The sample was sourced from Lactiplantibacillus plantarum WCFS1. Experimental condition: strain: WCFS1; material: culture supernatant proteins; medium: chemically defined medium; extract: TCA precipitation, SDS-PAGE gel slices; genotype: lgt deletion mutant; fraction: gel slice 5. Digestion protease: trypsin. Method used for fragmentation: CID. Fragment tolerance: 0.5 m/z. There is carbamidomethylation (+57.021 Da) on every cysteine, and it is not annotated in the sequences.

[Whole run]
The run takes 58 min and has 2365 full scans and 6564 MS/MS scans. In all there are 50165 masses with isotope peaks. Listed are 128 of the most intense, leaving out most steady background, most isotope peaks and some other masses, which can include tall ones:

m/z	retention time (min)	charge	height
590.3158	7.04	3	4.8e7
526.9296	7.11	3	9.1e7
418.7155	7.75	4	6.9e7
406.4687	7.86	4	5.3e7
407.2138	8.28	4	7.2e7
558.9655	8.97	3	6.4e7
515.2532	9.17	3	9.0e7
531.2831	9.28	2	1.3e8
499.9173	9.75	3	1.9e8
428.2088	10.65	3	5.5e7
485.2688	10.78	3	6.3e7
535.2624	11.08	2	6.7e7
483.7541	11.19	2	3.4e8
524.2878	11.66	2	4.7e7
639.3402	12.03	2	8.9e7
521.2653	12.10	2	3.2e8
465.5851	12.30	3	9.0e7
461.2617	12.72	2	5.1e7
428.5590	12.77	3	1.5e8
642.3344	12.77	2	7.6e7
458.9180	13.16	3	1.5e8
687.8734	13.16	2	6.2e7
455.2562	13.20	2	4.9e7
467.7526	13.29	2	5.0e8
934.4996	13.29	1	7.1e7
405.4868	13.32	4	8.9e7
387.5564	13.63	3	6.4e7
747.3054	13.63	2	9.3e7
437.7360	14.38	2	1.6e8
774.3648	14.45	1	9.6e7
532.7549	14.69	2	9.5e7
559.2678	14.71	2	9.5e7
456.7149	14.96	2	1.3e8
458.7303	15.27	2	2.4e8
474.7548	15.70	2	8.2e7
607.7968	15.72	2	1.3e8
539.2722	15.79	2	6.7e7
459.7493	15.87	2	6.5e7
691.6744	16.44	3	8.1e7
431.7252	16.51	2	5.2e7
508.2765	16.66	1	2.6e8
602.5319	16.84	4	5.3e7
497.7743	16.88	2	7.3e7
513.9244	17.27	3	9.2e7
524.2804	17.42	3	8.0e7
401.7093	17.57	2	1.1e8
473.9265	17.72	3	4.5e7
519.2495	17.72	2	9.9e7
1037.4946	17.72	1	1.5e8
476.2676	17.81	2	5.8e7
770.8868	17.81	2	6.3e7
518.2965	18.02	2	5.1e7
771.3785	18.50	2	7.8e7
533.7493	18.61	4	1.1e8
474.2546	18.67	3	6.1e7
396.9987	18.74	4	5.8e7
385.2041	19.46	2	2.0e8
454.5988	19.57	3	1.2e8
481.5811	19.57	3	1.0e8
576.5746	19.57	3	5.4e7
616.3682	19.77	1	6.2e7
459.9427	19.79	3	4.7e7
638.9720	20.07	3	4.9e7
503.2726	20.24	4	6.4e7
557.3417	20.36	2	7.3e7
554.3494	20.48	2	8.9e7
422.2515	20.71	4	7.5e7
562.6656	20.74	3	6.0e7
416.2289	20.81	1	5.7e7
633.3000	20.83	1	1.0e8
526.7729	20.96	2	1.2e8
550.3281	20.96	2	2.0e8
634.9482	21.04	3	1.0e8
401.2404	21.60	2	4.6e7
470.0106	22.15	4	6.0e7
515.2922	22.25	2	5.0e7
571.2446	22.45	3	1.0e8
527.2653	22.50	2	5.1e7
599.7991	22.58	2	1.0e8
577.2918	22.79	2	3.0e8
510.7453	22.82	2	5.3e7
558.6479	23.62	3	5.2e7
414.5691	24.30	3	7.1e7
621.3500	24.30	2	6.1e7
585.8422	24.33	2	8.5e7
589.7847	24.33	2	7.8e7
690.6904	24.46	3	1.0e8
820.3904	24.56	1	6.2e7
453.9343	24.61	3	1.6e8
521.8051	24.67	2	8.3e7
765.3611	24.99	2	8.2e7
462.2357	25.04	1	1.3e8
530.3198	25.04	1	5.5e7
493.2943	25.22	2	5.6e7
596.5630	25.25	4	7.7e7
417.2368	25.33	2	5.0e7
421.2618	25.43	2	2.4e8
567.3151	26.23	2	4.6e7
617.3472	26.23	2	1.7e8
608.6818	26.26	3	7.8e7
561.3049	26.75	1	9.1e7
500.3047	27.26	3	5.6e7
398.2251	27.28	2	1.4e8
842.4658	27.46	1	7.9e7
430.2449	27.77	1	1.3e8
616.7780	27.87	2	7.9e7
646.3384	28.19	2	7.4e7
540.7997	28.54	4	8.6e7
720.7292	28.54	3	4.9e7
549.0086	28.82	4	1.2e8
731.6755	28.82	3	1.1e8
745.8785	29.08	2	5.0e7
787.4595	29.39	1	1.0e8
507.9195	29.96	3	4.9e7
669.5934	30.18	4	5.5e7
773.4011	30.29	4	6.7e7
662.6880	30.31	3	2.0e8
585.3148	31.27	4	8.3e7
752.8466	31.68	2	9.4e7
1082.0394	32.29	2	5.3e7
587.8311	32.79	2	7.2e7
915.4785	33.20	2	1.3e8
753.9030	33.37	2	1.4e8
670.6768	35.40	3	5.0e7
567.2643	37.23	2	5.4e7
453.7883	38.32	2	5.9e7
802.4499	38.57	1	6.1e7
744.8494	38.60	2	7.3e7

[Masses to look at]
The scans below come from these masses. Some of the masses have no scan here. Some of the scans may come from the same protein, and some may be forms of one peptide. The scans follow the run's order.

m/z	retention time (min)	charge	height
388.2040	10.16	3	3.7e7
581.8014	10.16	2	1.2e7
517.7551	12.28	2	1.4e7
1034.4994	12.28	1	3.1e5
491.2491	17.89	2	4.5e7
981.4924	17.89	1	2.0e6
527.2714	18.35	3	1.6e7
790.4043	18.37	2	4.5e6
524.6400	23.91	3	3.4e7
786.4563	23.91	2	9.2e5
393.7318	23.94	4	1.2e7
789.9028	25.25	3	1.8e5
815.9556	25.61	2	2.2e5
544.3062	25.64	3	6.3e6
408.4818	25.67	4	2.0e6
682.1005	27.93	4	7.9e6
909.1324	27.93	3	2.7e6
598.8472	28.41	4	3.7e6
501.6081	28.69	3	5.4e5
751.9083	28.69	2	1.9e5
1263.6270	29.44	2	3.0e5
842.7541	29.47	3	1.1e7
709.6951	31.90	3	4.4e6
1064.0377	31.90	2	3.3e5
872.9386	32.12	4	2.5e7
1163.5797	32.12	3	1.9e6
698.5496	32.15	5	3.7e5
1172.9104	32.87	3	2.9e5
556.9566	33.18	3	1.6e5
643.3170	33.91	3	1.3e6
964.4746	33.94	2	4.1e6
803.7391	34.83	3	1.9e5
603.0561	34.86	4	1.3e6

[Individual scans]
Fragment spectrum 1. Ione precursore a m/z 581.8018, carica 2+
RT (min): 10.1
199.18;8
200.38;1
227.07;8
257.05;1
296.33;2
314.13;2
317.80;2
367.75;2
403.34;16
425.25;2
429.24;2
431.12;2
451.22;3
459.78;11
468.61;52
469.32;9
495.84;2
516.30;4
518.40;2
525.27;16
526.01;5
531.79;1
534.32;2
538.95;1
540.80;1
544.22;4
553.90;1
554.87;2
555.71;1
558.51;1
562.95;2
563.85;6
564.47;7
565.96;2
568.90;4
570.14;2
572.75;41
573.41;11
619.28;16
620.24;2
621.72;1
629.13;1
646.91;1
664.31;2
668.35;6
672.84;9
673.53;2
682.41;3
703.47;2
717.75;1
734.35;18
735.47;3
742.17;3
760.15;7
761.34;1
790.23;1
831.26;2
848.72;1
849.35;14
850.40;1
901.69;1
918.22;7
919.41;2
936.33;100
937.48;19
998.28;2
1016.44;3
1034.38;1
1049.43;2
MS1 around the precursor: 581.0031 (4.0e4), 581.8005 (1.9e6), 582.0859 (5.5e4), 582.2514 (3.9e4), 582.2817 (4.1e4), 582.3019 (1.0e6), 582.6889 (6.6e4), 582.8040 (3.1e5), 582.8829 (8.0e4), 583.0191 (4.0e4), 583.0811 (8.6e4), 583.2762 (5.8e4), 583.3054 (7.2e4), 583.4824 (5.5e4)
Annotated peaks: 403.34 (y4+) | 619.28 (y6+ +TD) | 734.35 (y7+ +D) | 849.35 (y8+ +D) | 936.33 (y9+ +S) | 468.61 (y9++) | 1049.43 (y10+ +L) | 525.27 (y10++) | 227.07 (b2+ +LL) | 429.24 (b4+ +SD) | 544.22 (b5+ +D) | 760.15 (b7+ +TD) | 1016.44 (b10+ +AGK) | 459.78 (y9-H2O++) | 742.17 (b7-H2O+) | 199.18 (a2+) | 572.75 (precursor-H2O++) | 620.24 (y6+ 13C) | 735.47 (y7+ 13C) | 761.34 (b7+ 13C) | 850.40 (y8+ 13C) | 937.48 (y9+ 13C)
Top candidate: LLSDDTDAGKK
How sure: 0.99
Alternatives: none
Protein: Oligopeptide ABC transporter, substrate binding protein (oppA, F9UN51)

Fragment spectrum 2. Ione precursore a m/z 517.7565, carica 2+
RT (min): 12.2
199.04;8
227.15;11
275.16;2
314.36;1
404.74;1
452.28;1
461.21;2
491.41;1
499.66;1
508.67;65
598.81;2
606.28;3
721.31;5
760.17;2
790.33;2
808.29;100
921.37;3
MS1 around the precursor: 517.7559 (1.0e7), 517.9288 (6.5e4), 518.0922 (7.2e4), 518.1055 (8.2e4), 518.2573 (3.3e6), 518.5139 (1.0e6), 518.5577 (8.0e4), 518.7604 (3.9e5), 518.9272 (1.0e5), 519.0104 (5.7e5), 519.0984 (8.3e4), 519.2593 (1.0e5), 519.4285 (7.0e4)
Relative to scan 1, the neutral mass is about 128.09 Da lighter. Recurring here: scan 1's b2+. Shifted by that mass: scan 1's y4+ to 275.16 (y3+ here), y7+ to 606.28 (y6+ here), y8+ to 721.31 (y7+ here), y9+ to 808.29 (y8+ here), y10+ to 921.37 (y9+ here).
Annotated peaks: 275.16 (y3+ +AGK) | 606.28 (y6+ +DTD) | 721.31 (y7+ +D) | 808.29 (y8+ +S) | 921.37 (y9+ +L) | 227.15 (b2+ +LL) | 790.33 (y8-H2O+) | 199.04 (a2+) | 508.67 (precursor-H2O++)
Top candidate: LLSDDTDAGK
How sure: 0.99
Alternatives: none
Protein: Oligopeptide ABC transporter, substrate binding protein (oppA, F9UN51)

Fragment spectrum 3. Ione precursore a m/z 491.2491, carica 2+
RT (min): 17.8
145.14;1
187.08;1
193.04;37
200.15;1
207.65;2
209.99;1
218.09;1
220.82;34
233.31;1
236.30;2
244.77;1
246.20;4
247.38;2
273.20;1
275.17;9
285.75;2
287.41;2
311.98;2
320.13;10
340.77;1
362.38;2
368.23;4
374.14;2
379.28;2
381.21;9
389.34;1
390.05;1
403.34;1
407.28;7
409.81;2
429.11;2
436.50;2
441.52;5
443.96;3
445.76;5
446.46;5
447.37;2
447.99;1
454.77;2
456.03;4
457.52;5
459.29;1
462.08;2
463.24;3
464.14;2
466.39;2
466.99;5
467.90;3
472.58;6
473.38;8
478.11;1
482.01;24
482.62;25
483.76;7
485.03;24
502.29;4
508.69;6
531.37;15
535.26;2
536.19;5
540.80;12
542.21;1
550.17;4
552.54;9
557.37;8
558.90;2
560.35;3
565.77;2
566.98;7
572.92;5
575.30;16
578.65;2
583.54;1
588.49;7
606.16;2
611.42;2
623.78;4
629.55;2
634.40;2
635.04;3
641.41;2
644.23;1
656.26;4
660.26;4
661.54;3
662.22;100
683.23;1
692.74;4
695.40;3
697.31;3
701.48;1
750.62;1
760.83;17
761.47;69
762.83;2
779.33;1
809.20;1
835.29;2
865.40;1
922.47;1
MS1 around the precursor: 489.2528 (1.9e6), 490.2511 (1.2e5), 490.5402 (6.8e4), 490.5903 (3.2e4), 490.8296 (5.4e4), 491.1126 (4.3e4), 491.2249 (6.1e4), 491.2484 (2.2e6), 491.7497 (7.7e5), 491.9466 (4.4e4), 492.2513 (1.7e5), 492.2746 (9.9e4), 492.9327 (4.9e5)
Annotated peaks: 575.30 (y5+) | 662.22 (y6+ +S) | 761.47 (y7+ +V) | 381.21 (y7++) | 220.82 (b2+ +GY) | 320.13 (b3+ +V) | 407.28 (b4+ +S) | 536.19 (b5+ +E) | 557.37 (y5-H2O+) | 193.04 (a2+) | 482.01 (precursor-H2O++)
Top candidate: GYVSEDLAK
How sure: 0.99
Alternatives: none
Protein: Oligopeptide ABC transporter, substrate binding protein (oppA, F9UN51)

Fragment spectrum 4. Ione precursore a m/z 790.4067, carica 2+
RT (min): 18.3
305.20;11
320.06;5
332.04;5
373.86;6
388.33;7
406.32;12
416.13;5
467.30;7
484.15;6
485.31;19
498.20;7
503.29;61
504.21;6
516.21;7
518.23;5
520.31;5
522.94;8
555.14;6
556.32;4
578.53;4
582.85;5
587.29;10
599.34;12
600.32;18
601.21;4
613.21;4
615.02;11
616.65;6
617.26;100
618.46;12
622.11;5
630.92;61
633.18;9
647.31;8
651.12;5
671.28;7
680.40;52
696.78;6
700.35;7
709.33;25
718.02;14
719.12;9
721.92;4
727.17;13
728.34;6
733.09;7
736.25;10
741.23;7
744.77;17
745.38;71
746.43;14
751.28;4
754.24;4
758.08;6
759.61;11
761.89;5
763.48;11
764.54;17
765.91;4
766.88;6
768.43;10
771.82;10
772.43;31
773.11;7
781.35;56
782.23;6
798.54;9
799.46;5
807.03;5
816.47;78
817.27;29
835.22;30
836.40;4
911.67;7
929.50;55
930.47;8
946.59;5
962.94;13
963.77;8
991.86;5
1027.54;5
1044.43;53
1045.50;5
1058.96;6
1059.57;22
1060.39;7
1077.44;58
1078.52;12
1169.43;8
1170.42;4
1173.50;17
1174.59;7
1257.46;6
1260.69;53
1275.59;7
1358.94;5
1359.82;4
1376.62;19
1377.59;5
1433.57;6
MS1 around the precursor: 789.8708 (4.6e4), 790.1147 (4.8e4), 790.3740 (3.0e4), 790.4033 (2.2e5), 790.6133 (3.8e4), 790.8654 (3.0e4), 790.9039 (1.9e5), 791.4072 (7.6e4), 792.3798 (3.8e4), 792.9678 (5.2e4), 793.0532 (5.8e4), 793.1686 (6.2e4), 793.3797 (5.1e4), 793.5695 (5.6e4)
Compared with scan 3, this peptide measures about 598.32 Da heavier. The peaks in common include scan 3's b3+. Moved by the same mass, divided by the ion's charge: that scan's y5+ to 1173.50 (y11+ here), y6+ to 1260.69 (y12+ here), y7++ to 680.40 (y13++ here).
Annotated peaks: 305.20 (y3+ +TGK) | 406.32 (y4+ +T) | 503.29 (y5+ +P) | 617.26 (y6+ +N) | 745.38 (y7+ +K) | 816.47 (y8+ +A) | 929.50 (y9+ +L) | 1044.43 (y10+ +D) | 1173.50 (y11+ +E) | 587.29 (y11++) | 1260.69 (y12+ +S) | 630.92 (y12++) | 680.40 (y13++ +V) | 320.06 (b3+ +GYV) | 651.12 (b6+ +SED) | 764.54 (b7+ +L) | 835.22 (b8+ +A) | 1077.44 (b10+ +KN) | 1275.59 (b12+ +PT) | 1376.62 (b13+ +T) | 1433.57 (b14+ +G) | 485.31 (y5-H2O+) | 599.34 (y6-H2O+) | 600.32 (y6-NH3+) | 1027.54 (y10-NH3+) | 518.23 (b5-H2O+) | 633.18 (b6-H2O+) | 1059.57 (b10-H2O+) | 781.35 (precursor-H2O++) | 504.21 (y5+ 13C) | 601.21 (y6-NH3+ 13C) | 618.46 (y6+ 13C) | 746.43 (y7+ 13C) | 836.40 (b8+ 13C) | 930.47 (y9+ 13C) | 1045.50 (y10+ 13C) | 1078.52 (b10+ 13C) | 1377.59 (b13+ 13C)
Top candidate: GYVSEDLAKNPTTGK
How sure: 0.99
Alternatives: none
Protein: Oligopeptide ABC transporter, substrate binding protein (oppA, F9UN51)

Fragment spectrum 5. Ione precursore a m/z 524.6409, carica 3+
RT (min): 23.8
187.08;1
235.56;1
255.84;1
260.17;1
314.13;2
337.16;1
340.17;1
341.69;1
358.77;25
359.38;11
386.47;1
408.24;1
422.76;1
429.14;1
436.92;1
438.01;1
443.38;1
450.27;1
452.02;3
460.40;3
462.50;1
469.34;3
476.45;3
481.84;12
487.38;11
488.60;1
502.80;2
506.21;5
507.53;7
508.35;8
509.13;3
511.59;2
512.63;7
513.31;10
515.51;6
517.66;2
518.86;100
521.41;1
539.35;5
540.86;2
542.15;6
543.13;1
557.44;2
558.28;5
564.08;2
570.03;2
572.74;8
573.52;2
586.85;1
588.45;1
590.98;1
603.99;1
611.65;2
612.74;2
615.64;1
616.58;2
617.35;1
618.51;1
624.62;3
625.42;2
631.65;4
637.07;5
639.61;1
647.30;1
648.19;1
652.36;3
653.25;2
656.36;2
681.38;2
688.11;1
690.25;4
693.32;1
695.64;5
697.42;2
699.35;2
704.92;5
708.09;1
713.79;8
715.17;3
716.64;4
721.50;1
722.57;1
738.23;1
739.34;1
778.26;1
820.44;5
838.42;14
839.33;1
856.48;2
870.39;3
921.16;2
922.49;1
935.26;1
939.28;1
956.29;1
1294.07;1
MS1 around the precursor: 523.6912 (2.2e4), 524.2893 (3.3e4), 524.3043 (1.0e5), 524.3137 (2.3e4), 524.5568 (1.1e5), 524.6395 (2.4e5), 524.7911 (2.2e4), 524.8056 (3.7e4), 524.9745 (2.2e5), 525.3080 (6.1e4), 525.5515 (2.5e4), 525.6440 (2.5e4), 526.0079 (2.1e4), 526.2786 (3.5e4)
Annotated peaks: 487.38 (y4+) | 716.64 (y6+ +TK) | 358.77 (y6++) | 452.02 (y8++ +GE) | 508.35 (y9++ +I) | 572.74 (y10++ +E) | 637.07 (y11++ +K) | 481.84 (y13+++ +GL) | 557.44 (b5+) | 713.79 (b13++) | 469.34 (y4-H2O+) | 539.35 (b5-H2O+) | 652.36 (b6-H2O+) | 838.42 (b8-H2O+) | 518.86 (precursor-H2O+++) | 839.33 (b8-H2O+ 13C)
Top candidate: EGLKEIGETKLNIK
How sure: 0.99
Alternatives: none
Protein: Oligopeptide ABC transporter, substrate binding protein (oppA, F9UN51)

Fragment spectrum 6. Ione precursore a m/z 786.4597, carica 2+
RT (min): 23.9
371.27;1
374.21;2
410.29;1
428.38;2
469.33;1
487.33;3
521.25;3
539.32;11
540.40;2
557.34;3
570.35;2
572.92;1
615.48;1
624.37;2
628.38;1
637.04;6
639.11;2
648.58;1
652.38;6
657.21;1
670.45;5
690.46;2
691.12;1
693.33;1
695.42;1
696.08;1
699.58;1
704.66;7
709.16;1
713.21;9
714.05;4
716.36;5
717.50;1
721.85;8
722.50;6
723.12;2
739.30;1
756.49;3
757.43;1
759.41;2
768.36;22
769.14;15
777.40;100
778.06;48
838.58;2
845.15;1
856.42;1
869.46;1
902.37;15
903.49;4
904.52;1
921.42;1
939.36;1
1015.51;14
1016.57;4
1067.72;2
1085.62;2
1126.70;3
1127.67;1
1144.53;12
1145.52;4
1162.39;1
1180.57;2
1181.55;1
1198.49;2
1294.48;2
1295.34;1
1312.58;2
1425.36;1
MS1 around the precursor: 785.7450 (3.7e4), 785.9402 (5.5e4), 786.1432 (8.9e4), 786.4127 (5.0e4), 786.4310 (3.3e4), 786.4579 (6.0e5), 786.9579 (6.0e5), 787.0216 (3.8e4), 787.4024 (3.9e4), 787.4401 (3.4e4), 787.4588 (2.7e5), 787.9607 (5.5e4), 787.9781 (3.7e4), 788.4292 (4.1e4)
The same neutral mass as scan 5, in a different charge state and at about the same time. Recurring here: that scan's b5+, y4+, y6+ and y11++.
Annotated peaks: 487.33 (y4+) | 716.36 (y6+ +TK) | 902.37 (y8+ +GE) | 1015.51 (y9+ +I) | 1144.53 (y10+ +E) | 637.04 (y11++ +K) | 721.85 (y13++ +GL) | 557.34 (b5+) | 670.45 (b6+ +I) | 1085.62 (b10+) | 1126.70 (y10-H2O+) | 539.32 (b5-H2O+) | 652.38 (b6-H2O+) | 713.21 (b13++ or y13-H2O++) | 777.40 (precursor-H2O++) | 540.40 (b5-H2O+ 13C) | 717.50 (y6+ 13C) | 903.49 (y8+ 13C) | 1016.57 (y9+ 13C) | 1127.67 (y10-H2O+ 13C) | 1145.52 (y10+ 13C)
Top candidate: EGLKEIGETKLNIK
How sure: 0.99
Alternatives: none
Protein: Oligopeptide ABC transporter, substrate binding protein (oppA, F9UN51)

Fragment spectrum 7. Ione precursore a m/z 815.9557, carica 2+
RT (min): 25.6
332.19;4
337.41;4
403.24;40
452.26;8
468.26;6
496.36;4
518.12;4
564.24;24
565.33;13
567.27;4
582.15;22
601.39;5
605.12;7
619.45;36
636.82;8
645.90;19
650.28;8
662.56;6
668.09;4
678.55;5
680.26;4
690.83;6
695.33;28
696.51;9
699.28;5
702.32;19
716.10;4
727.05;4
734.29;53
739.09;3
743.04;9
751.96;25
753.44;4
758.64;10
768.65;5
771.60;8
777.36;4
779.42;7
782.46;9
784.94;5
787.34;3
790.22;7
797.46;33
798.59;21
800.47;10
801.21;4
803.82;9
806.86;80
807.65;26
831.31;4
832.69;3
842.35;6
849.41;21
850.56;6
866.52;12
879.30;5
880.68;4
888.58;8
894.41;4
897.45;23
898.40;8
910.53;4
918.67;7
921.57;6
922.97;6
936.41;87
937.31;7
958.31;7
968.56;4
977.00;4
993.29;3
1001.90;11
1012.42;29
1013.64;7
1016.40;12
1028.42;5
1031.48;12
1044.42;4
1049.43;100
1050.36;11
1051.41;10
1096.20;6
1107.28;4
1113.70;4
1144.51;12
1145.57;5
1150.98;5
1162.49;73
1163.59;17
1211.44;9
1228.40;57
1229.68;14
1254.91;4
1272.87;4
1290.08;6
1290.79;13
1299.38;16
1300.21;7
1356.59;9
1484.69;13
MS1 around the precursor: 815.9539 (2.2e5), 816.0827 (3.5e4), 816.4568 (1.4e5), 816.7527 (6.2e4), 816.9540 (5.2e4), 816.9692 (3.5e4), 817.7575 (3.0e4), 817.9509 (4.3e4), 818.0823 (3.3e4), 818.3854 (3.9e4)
Relative to scan 1, the neutral mass is about 468.31 Da heavier. Shared peaks include scan 1's y4+, y6+, y7+, y8+, y9+ and y10+. Shifted by that mass: that scan's b2+ to 695.33 (b6+ here), b4+ to 897.45 (b8+ here), b5+ to 1012.42 (b9+ here), b7+ to 1228.40 (b11+ here), b10+ to 1484.69 (b14+ here).
Annotated peaks: 332.19 (y3+ +GKK) | 403.24 (y4+ +A) | 518.12 (y5+ +D) | 619.45 (y6+ +T) | 734.29 (y7+ +D) | 849.41 (y8+ +D) | 936.41 (y9+ +S) | 1049.43 (y10+ +L) | 1162.49 (y11+ +L) | 1290.79 (y12+ +K) | 645.90 (y12++) | 702.32 (y13++ +I) | 695.33 (b6+) | 782.46 (b7+ +S) | 897.45 (b8+ +D) | 1012.42 (b9+ +D) | 1113.70 (b10+ +T) | 1228.40 (b11+ +D) | 1299.38 (b12+ +A) | 1356.59 (b13+ +G) | 1484.69 (b14+ +K) | 743.04 (b14++) | 831.31 (y8-H2O+) | 1031.48 (y10-H2O+) | 1144.51 (y11-H2O+) | 452.26 (b4-NH3+) | 564.24 (b5-H2O+) | 879.30 (b8-H2O+) | 1211.44 (b11-NH3+) | 582.15 (b5+ or y11++) | 806.86 (precursor-H2O++) | 696.51 (b6+ 13C) | 850.56 (y8+ 13C) | 898.40 (b8+ 13C) | 937.31 (y9+ 13C) | 1050.36 (y10+ 13C) | 1163.59 (y11+ 13C) | 1300.21 (b12+ 13C)
Top candidate: LNIKLLSDDTDAGKK
How sure: 0.99
Alternatives: none
Protein: Oligopeptide ABC transporter, substrate binding protein (oppA, F9UN51)

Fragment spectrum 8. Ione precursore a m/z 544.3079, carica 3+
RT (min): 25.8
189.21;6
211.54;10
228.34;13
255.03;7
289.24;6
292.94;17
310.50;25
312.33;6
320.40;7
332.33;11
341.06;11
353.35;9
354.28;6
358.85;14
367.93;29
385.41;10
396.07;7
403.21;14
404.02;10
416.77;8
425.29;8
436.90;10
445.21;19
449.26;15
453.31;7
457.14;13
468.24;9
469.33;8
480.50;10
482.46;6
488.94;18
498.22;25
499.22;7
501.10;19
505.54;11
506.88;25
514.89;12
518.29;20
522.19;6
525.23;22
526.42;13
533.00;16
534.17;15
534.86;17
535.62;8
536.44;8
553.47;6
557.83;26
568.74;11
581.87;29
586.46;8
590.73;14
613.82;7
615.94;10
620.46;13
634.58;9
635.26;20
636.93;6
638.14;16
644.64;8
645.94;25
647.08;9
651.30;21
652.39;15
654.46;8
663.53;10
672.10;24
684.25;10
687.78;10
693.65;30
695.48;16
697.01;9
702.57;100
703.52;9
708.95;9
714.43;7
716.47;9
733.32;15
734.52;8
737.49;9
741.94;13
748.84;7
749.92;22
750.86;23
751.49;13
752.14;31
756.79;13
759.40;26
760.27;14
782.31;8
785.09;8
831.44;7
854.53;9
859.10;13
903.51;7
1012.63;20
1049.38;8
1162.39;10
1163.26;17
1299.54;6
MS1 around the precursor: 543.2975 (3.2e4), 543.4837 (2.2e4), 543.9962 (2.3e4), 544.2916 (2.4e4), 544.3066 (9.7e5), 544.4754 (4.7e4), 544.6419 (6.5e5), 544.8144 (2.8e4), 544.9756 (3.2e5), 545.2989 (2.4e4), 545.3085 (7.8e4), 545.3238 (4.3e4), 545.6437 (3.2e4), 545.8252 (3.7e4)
The same neutral mass as scan 7, in a different charge state and at about the same time. Recurring here: scan 7's b9+, b12+, y3+, y4+, y5+, y10+, y12++ and y13++.
Annotated peaks: 332.33 (y3+ +GKK) | 403.21 (y4+ +A) | 518.29 (y5+ +D) | 367.93 (y7++ +DT) | 1049.38 (y10+ +LSD) | 525.23 (y10++) | 581.87 (y11++ +L) | 645.94 (y12++ +K) | 702.57 (y13++ +I) | 759.40 (y14++ +N) | 341.06 (b3+ +LNI) | 695.48 (b6+ +KLL) | 449.26 (b8++ +SD) | 1012.63 (b9+ +D) | 1299.54 (b12+ +TDA) | 831.44 (y8-H2O+) | 636.93 (y12-H2O++) | 693.65 (y13-H2O++) | 506.88 (b9++ or y14+++)
Top candidate: LNIKLLSDDTDAGKK
How sure: 0.99
Alternatives: none
Protein: Oligopeptide ABC transporter, substrate binding protein (oppA, F9UN51)

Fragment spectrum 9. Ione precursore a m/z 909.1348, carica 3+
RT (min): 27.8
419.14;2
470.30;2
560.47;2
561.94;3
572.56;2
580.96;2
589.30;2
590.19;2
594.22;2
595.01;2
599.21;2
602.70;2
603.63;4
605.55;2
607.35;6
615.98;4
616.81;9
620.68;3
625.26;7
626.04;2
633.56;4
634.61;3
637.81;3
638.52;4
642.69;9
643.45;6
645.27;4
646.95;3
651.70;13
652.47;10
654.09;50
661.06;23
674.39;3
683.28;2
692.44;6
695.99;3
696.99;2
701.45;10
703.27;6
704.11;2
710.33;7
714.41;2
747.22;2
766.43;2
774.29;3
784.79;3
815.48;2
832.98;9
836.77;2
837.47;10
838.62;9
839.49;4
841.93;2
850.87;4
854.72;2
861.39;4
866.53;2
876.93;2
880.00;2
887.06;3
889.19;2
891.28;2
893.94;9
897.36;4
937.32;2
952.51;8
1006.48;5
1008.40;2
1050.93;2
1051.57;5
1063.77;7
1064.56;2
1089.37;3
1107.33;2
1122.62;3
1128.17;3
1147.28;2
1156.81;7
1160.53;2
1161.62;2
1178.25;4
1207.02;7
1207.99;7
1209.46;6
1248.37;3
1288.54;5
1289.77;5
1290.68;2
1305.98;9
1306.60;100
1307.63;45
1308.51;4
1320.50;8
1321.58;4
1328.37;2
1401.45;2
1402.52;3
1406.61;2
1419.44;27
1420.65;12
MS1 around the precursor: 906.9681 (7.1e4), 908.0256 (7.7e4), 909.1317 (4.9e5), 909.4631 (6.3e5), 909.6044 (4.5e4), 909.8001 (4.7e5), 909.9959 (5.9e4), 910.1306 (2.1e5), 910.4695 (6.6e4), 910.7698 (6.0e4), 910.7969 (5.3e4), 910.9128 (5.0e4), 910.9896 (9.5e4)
Annotated peaks: 674.39 (y6+) | 837.47 (y7+ +Y) | 952.51 (y8+ +D) | 1051.57 (y9+ +V) | 1122.62 (y10+ +A) | 1209.46 (y11+ +S) | 1306.60 (y12+ +P) | 654.09 (y12++) | 1006.48 (y19++) | 1128.17 (y21++ +KD) | 1207.02 (y23++ +TG) | 1305.98 (y25++ +PT) | 861.39 (b8+) | 1320.50 (b13+) | 661.06 (b13++) | 1419.44 (b14+ +V) | 832.98 (y24-H2O+++) | 651.70 (b13-H2O++) | 701.45 (b14-H2O++) | 1307.63 (y12+ 13C) | 1321.58 (b13+ 13C)
Top candidate: NPTTGKDFTTDAAVPSAVDYNLTKAK
How sure: 0.99
Alternatives: none
Protein: Oligopeptide ABC transporter, substrate binding protein (oppA, F9UN51)

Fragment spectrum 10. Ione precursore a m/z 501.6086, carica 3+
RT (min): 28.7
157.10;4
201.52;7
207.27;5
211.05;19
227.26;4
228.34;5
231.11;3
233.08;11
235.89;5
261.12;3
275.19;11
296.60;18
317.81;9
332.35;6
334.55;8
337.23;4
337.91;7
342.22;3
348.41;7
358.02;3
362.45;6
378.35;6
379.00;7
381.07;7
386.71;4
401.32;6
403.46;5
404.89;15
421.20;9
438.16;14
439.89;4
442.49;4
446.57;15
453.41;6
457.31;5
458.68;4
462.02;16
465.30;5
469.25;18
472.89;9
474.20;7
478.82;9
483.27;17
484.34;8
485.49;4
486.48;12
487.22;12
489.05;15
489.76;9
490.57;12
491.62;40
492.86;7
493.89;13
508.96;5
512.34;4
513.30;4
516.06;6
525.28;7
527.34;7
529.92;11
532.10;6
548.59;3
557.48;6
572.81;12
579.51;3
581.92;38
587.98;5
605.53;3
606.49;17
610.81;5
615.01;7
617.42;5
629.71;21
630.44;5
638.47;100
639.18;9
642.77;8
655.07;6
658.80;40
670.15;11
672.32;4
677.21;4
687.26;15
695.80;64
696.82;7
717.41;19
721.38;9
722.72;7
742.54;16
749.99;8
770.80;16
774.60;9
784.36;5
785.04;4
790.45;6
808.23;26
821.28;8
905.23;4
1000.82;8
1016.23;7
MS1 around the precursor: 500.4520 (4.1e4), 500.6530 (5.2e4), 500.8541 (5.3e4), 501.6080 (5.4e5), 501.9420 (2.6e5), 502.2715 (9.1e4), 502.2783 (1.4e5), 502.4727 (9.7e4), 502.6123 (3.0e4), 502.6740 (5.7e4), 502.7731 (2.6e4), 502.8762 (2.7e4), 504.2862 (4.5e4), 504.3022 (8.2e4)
Against scan 7, this peptide measures about 128.09 Da lighter. Moved by the same mass, divided by the ion's charge: that scan's y4+ to 275.19 (y3+ here), y6+ to 491.62 (y5+ here), y8+ to 721.38 (y7+ here), y9+ to 808.23 (y8+ here), y12++ to 581.92 (y11++ here).
Annotated peaks: 275.19 (y3+ +AGK) | 491.62 (y5+ +TD) | 721.38 (y7+ +DD) | 808.23 (y8+ +S) | 404.89 (y8++) | 581.92 (y11++ +KLL) | 638.47 (y12++ +I) | 228.34 (b2+ +LN) | 469.25 (b4+ +IK) | 670.15 (b13-H2O++) | 695.80 (y13++ or b6+)
Top candidate: LNIKLLSDDTDAGK
How sure: 0.99
Alternatives: none
Protein: Oligopeptide ABC transporter, substrate binding protein (oppA, F9UN51)

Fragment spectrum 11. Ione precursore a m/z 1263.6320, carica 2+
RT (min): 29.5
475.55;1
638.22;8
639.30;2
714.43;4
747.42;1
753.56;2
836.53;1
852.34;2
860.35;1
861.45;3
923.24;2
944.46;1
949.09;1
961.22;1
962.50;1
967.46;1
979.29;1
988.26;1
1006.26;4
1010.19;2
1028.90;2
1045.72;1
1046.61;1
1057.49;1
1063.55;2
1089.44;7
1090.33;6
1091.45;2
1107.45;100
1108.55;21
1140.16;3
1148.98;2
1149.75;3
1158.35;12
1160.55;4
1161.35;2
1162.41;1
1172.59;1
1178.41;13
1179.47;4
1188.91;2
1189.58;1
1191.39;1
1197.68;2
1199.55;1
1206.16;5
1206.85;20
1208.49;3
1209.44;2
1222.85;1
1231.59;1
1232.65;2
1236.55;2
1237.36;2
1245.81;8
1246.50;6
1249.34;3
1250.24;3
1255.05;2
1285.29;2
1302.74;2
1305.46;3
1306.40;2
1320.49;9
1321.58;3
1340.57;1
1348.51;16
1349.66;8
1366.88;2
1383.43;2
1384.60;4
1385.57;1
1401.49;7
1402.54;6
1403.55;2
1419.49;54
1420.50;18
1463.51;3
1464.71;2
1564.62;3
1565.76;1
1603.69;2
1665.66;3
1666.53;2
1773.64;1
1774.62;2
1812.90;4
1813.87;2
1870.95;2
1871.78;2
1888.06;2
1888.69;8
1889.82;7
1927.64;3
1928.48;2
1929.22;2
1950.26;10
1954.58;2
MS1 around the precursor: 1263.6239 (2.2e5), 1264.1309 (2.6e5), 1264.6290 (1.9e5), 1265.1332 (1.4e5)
Compared with scan 9, this peptide measures about 199.13 Da lighter. Recurring here: that scan's b8+, b13+ and b14+. Moved by the same mass: that scan's y7+ to 638.22 (y5+ here), y9+ to 852.34 (y7+ here), y12+ to 1107.45 (y10+ here).
Annotated peaks: 638.22 (y5+) | 852.34 (y7+ +VD) | 1107.45 (y10+ +PSA) | 1348.51 (y13+ +AAV) | 1463.51 (y14+ +D) | 1564.62 (y15+ +T) | 1665.66 (y16+ +T) | 1812.90 (y17+ +F) | 1927.64 (y18+ +D) | 1158.35 (y22++) | 714.43 (b7+) | 861.45 (b8+ +F) | 1178.41 (b11+ +TTD) | 1249.34 (b12+ +A) | 1320.49 (b13+ +A) | 1419.49 (b14+ +V) | 1603.69 (b16+ +PS) | 1888.69 (b19+ +AVD) | 1089.44 (y10-H2O+) | 1160.55 (b11-H2O+) | 1401.49 (b14-H2O+) | 1871.78 (b19-NH3+) | 1206.85 (y23++ or y11+) | 1090.33 (y10-H2O+ 13C) | 1108.55 (y10+ 13C) | 1179.47 (b11+ 13C) | 1250.24 (b12+ 13C) | 1321.58 (b13+ 13C) | 1349.66 (y13+ 13C) | 1420.50 (b14+ 13C) | 1565.76 (y15+ 13C) | 1666.53 (y16+ 13C) | 1813.87 (y17+ 13C) | 1889.82 (b19+ 13C) | 1928.48 (y18+ 13C)
Top candidate: NPTTGKDFTTDAAVPSAVDYNLTK
How sure: 0.99
Alternatives: none
Protein: Oligopeptide ABC transporter, substrate binding protein (oppA, F9UN51)

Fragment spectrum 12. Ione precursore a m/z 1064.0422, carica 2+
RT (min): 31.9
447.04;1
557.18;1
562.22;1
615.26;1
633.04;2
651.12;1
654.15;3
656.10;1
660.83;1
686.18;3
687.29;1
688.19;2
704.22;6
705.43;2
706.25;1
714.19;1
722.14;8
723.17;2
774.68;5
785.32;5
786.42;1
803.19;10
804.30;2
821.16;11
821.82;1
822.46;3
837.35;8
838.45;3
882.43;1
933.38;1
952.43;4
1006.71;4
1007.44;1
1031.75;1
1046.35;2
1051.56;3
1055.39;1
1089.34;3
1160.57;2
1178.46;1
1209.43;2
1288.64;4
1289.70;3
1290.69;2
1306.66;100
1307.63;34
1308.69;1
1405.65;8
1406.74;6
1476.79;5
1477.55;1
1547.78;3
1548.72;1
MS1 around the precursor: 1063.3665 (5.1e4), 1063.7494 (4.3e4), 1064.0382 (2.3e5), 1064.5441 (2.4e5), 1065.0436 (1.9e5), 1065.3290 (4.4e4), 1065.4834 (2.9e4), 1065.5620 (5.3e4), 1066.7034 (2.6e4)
Relative to scan 9, the neutral mass is about 598.31 Da lighter. The peaks in common include that scan's y7+, y8+, y9+, y12+ and y19++. Moved by the same mass: that scan's b13+ to 722.14 (b7+ here), b14+ to 821.16 (b8+ here).
Annotated peaks: 837.35 (y7+) | 952.43 (y8+ +D) | 1051.56 (y9+ +V) | 1306.66 (y12+ +PSA) | 1405.65 (y13+ +V) | 1476.79 (y14+ +A) | 1547.78 (y15+ +A) | 774.68 (y15++) | 1006.71 (y19++) | 722.14 (b7+) | 821.16 (b8+ +V) | 1288.64 (y12-H2O+) | 704.22 (b7-H2O+) | 803.19 (b8-H2O+) | 723.17 (b7+ 13C) | 804.30 (b8-H2O+ 13C) | 838.45 (y7+ 13C) | 1307.63 (y12+ 13C) | 1406.74 (y13+ 13C) | 1548.72 (y15+ 13C)
Top candidate: DFTTDAAVPSAVDYNLTKAK
How sure: 0.99
Alternatives: none
Protein: Oligopeptide ABC transporter, substrate binding protein (oppA, F9UN51)

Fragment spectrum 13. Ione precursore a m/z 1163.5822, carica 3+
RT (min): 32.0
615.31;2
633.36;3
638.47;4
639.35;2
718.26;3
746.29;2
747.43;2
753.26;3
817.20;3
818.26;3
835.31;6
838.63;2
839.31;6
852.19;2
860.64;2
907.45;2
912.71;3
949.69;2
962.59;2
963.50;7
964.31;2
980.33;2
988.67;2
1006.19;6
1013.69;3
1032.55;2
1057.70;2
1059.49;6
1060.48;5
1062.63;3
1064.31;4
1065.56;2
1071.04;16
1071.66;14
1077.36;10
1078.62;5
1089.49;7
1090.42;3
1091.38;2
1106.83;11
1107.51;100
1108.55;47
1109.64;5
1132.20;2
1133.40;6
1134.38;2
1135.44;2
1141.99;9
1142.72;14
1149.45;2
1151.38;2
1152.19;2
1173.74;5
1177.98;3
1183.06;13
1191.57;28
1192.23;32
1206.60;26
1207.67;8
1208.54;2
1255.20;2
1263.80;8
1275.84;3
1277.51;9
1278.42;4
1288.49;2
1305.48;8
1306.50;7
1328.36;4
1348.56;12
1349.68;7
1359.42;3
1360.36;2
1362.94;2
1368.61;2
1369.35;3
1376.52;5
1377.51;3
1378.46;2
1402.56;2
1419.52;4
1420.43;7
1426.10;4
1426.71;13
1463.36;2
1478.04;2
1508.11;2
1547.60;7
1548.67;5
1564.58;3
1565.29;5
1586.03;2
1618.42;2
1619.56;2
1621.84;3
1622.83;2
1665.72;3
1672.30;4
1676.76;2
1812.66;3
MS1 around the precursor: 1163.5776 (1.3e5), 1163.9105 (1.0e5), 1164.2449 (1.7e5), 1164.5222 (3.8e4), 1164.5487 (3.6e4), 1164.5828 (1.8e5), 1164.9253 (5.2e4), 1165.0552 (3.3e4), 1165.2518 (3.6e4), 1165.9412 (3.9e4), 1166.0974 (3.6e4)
Compared with scan 11, the neutral mass is about 962.48 Da heavier. Recurring here: that scan's y10+, y13+ and y16+. Shifted by that mass: scan 11's b7+ to 1676.76 (b16+ here).
Annotated peaks: 753.26 (y6+) | 1107.51 (y10+) | 1277.51 (y12+ +AV) | 1348.56 (y13+ +A) | 1665.72 (y16+ +TTD) | 1263.80 (y24++) | 1077.36 (b10+) | 1376.52 (b13+ +PTT) | 1676.76 (b16+ +GKD) | 1071.04 (b20++) | 1106.83 (b21++ +A) | 1141.99 (b22++ +A) | 1191.57 (b23++ +V) | 1426.10 (b28++) | 1089.49 (y10-H2O+) | 1059.49 (b10-H2O+) | 1183.06 (b23-NH3++ or b23-H2O++) | 1206.60 (y11+ or y23++) | 1108.55 (y10+ 13C) | 1278.42 (y12+ 13C) | 1349.68 (y13+ 13C) | 1377.51 (b13+ 13C)
Top candidate: GYVSEDLAKNPTTGKDFTTDAAVPSAVDYNLTK
How sure: 0.99
Alternatives: none
Protein: Oligopeptide ABC transporter, substrate binding protein (oppA, F9UN51)

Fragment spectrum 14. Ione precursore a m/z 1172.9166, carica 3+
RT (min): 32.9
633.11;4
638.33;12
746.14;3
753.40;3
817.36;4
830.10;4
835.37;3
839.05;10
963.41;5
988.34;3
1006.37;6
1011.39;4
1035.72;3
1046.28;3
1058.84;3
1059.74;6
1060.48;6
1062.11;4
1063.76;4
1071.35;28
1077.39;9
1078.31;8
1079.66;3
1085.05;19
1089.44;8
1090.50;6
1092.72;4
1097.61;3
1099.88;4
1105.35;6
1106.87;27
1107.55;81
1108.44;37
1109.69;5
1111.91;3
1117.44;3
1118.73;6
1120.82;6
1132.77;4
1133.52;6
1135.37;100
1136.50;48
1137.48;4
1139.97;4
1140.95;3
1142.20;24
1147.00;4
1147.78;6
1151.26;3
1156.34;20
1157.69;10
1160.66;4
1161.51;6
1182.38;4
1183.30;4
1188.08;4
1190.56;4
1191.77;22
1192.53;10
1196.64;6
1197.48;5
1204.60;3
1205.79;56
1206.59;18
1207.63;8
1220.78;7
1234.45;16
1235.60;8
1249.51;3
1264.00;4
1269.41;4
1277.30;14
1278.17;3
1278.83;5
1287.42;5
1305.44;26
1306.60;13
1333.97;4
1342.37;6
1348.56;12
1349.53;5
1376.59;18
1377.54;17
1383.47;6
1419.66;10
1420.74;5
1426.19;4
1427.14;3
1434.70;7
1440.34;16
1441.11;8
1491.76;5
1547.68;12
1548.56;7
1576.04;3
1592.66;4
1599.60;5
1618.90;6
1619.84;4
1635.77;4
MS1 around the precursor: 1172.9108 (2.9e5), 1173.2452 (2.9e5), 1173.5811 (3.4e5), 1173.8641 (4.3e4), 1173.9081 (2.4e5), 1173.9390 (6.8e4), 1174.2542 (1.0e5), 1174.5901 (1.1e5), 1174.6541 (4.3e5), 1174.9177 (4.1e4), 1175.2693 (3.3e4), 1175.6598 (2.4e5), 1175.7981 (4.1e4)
Annotated peaks: 753.40 (y6+) | 1135.37 (y10+) | 1234.45 (y11+ +V) | 1305.44 (y12+ +A) | 1592.66 (y15+ +TDA) | 1277.30 (y24++) | 963.41 (b9+) | 1077.39 (b10+ +N) | 839.05 (b16++) | 1106.87 (b21++) | 1142.20 (b22++ +A) | 1191.77 (b23++ +V) | 1440.34 (b28++) | 1117.44 (y10-H2O+) | 1156.34 (b11-H2O+) | 1348.56 (a13+) | 638.33 (y5+ or b12++) | 1071.35 (y20++ or b20++) | 1376.59 (y13+ or b13+) | 1136.50 (y10+ 13C) | 1235.60 (y11+ 13C) | 1306.60 (y12+ 13C)
Top candidate: GYVSEDLAKNPTTGKDFTTDAAVPS[Formyl]AVDYNLTK
How sure: 0.40
Alternatives: GYVSEDLAKNPTTGKDFTT[Formyl]DAAVPSAVDYNLTK [0.15]; GYVSEDLAKNPTTGKDFT[Formyl]TDAAVPSAVDYNLTK [0.05]
Protein: Oligopeptide ABC transporter, substrate binding protein (oppA, F9UN51), if the peptide is right

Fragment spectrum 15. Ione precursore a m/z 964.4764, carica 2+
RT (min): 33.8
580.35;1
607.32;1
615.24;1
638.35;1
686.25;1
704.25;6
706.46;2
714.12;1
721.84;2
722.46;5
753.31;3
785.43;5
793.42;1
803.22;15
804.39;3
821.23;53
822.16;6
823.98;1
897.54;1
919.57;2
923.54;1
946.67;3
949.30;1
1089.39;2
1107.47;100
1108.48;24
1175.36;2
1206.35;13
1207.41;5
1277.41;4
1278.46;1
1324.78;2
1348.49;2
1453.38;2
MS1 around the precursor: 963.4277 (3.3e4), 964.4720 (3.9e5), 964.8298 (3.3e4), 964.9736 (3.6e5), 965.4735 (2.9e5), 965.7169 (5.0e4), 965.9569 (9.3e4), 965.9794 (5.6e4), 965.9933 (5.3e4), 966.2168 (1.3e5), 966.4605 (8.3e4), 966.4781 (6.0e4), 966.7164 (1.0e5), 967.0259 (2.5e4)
Relative to scan 12, the neutral mass is about 199.13 Da lighter. Recurring here: that scan's b8+. Shifted by that mass: scan 12's y8+ to 753.31 (y6+ here), y12+ to 1107.47 (y10+ here), y13+ to 1206.35 (y11+ here), y14+ to 1277.41 (y12+ here).
Annotated peaks: 753.31 (y6+) | 1107.47 (y10+) | 1206.35 (y11+ +V) | 1277.41 (y12+ +A) | 821.23 (b8+) | 1175.36 (b12+) | 704.25 (b7-H2O+) | 803.22 (b8-H2O+) | 804.39 (b8-H2O+ 13C) | 822.16 (b8+ 13C) | 1108.48 (y10+ 13C) | 1207.41 (y11+ 13C) | 1278.46 (y12+ 13C)
Top candidate: DFTTDAAVPSAVDYNLTK
How sure: 0.90
Alternatives: none
Protein: Oligopeptide ABC transporter, substrate binding protein (oppA, F9UN51)

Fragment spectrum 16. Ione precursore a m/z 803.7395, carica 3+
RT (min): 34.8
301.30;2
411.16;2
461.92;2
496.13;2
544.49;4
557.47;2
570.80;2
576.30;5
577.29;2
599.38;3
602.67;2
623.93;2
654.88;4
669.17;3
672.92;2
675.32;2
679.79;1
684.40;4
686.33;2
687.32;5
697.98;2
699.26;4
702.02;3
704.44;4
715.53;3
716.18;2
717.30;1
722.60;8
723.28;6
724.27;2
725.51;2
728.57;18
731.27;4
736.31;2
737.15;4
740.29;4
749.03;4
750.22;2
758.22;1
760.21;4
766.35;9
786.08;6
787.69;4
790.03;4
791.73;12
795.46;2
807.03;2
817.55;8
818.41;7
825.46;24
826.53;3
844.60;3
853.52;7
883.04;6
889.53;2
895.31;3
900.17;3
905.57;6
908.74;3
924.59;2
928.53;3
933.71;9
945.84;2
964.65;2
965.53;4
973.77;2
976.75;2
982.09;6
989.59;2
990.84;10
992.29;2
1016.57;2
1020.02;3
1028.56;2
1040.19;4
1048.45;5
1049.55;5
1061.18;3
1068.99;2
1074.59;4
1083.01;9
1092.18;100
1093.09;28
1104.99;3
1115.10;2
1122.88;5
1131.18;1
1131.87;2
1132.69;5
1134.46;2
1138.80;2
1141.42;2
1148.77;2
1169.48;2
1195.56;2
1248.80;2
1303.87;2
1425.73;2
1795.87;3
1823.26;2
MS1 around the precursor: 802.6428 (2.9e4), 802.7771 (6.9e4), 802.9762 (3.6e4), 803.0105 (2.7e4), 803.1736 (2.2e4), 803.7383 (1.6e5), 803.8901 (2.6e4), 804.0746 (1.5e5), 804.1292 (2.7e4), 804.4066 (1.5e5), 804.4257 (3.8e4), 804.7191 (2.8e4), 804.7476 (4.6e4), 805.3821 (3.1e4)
Relative to scan 1, the neutral mass is about 1246.61 Da heavier. Recurring here: scan 1's b5+. Shifted by that mass, divided by the ion's charge: that scan's y9++ to 1092.18 (y20++ here), y10++ to 1148.77 (y21++ here).
Annotated peaks: 576.30 (y5+) | 704.44 (y6+ +Q) | 817.55 (y7+ +I) | 790.03 (y14++) | 825.46 (y15++ +A) | 883.04 (y16++ +D) | 933.71 (y17++ +T) | 990.84 (y18++ +D) | 1092.18 (y20++ +SD) | 728.57 (y20+++) | 1148.77 (y21++ +L) | 766.35 (y21+++) | 544.49 (b5+) | 853.52 (b16++) | 687.32 (y6-NH3+) | 1083.01 (y20-H2O++) | 722.60 (y20-H2O+++) | 577.29 (y5+ 13C)
Top candidate: LLSDDTDAGKKATEFIQGGWEK
How sure: 0.99
Alternatives: none
Protein: Oligopeptide ABC transporter, substrate binding protein (oppA, F9UN51)

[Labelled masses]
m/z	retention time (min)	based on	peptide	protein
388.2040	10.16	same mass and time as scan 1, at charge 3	LLSDDTDAGKK	oppA
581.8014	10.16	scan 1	LLSDDTDAGKK	oppA
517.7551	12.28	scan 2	LLSDDTDAGK	oppA
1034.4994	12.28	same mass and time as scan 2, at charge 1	LLSDDTDAGK	oppA
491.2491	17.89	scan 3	GYVSEDLAK	oppA
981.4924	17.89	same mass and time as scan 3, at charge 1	GYVSEDLAK	oppA
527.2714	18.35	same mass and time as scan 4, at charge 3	GYVSEDLAKNPTTGK	oppA
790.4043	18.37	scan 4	GYVSEDLAKNPTTGK	oppA
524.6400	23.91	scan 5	EGLKEIGETKLNIK	oppA
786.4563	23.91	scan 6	EGLKEIGETKLNIK	oppA
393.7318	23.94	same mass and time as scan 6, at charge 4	EGLKEIGETKLNIK	oppA
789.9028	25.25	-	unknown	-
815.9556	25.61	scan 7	LNIKLLSDDTDAGKK	oppA
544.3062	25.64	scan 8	LNIKLLSDDTDAGKK	oppA
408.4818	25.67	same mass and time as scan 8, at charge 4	LNIKLLSDDTDAGKK	oppA
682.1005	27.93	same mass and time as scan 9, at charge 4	NPTTGKDFTTDAAVPSAVDYNLTKAK	oppA
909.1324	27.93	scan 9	NPTTGKDFTTDAAVPSAVDYNLTKAK	oppA
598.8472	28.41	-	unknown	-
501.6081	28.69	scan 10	LNIKLLSDDTDAGK	oppA
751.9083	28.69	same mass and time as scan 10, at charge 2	LNIKLLSDDTDAGK	oppA
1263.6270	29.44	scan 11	NPTTGKDFTTDAAVPSAVDYNLTK	oppA
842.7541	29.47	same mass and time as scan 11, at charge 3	NPTTGKDFTTDAAVPSAVDYNLTK	oppA
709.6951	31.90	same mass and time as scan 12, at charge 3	DFTTDAAVPSAVDYNLTKAK	oppA
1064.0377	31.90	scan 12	DFTTDAAVPSAVDYNLTKAK	oppA
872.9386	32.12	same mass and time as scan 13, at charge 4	GYVSEDLAKNPTTGKDFTTDAAVPSAVDYNLTK	oppA
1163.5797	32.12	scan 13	GYVSEDLAKNPTTGKDFTTDAAVPSAVDYNLTK	oppA
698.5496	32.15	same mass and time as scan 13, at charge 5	GYVSEDLAKNPTTGKDFTTDAAVPSAVDYNLTK	oppA
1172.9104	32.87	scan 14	GYVSEDLAKNPTTGKDFTTDAAVPS[Formyl]AVDYNLTK (only a guess)	oppA, if the peptide is right
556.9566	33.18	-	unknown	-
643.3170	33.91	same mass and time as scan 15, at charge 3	DFTTDAAVPSAVDYNLTK	oppA
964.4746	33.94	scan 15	DFTTDAAVPSAVDYNLTK	oppA
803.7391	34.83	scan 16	LLSDDTDAGKKATEFIQGGWEK	oppA
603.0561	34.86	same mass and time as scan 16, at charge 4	LLSDDTDAGKKATEFIQGGWEK	oppA

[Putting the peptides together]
- Scans 1, 2, 3, 4, 5, 6, 7, 8, 9, 10, 11, 12, 13, 15 and 16: 13 peptides of Oligopeptide ABC transporter, substrate binding protein (oppA, F9UN51). These scans cover residues 340-374 and 379-414 of its 547 residues. Scan 14 may belong here too.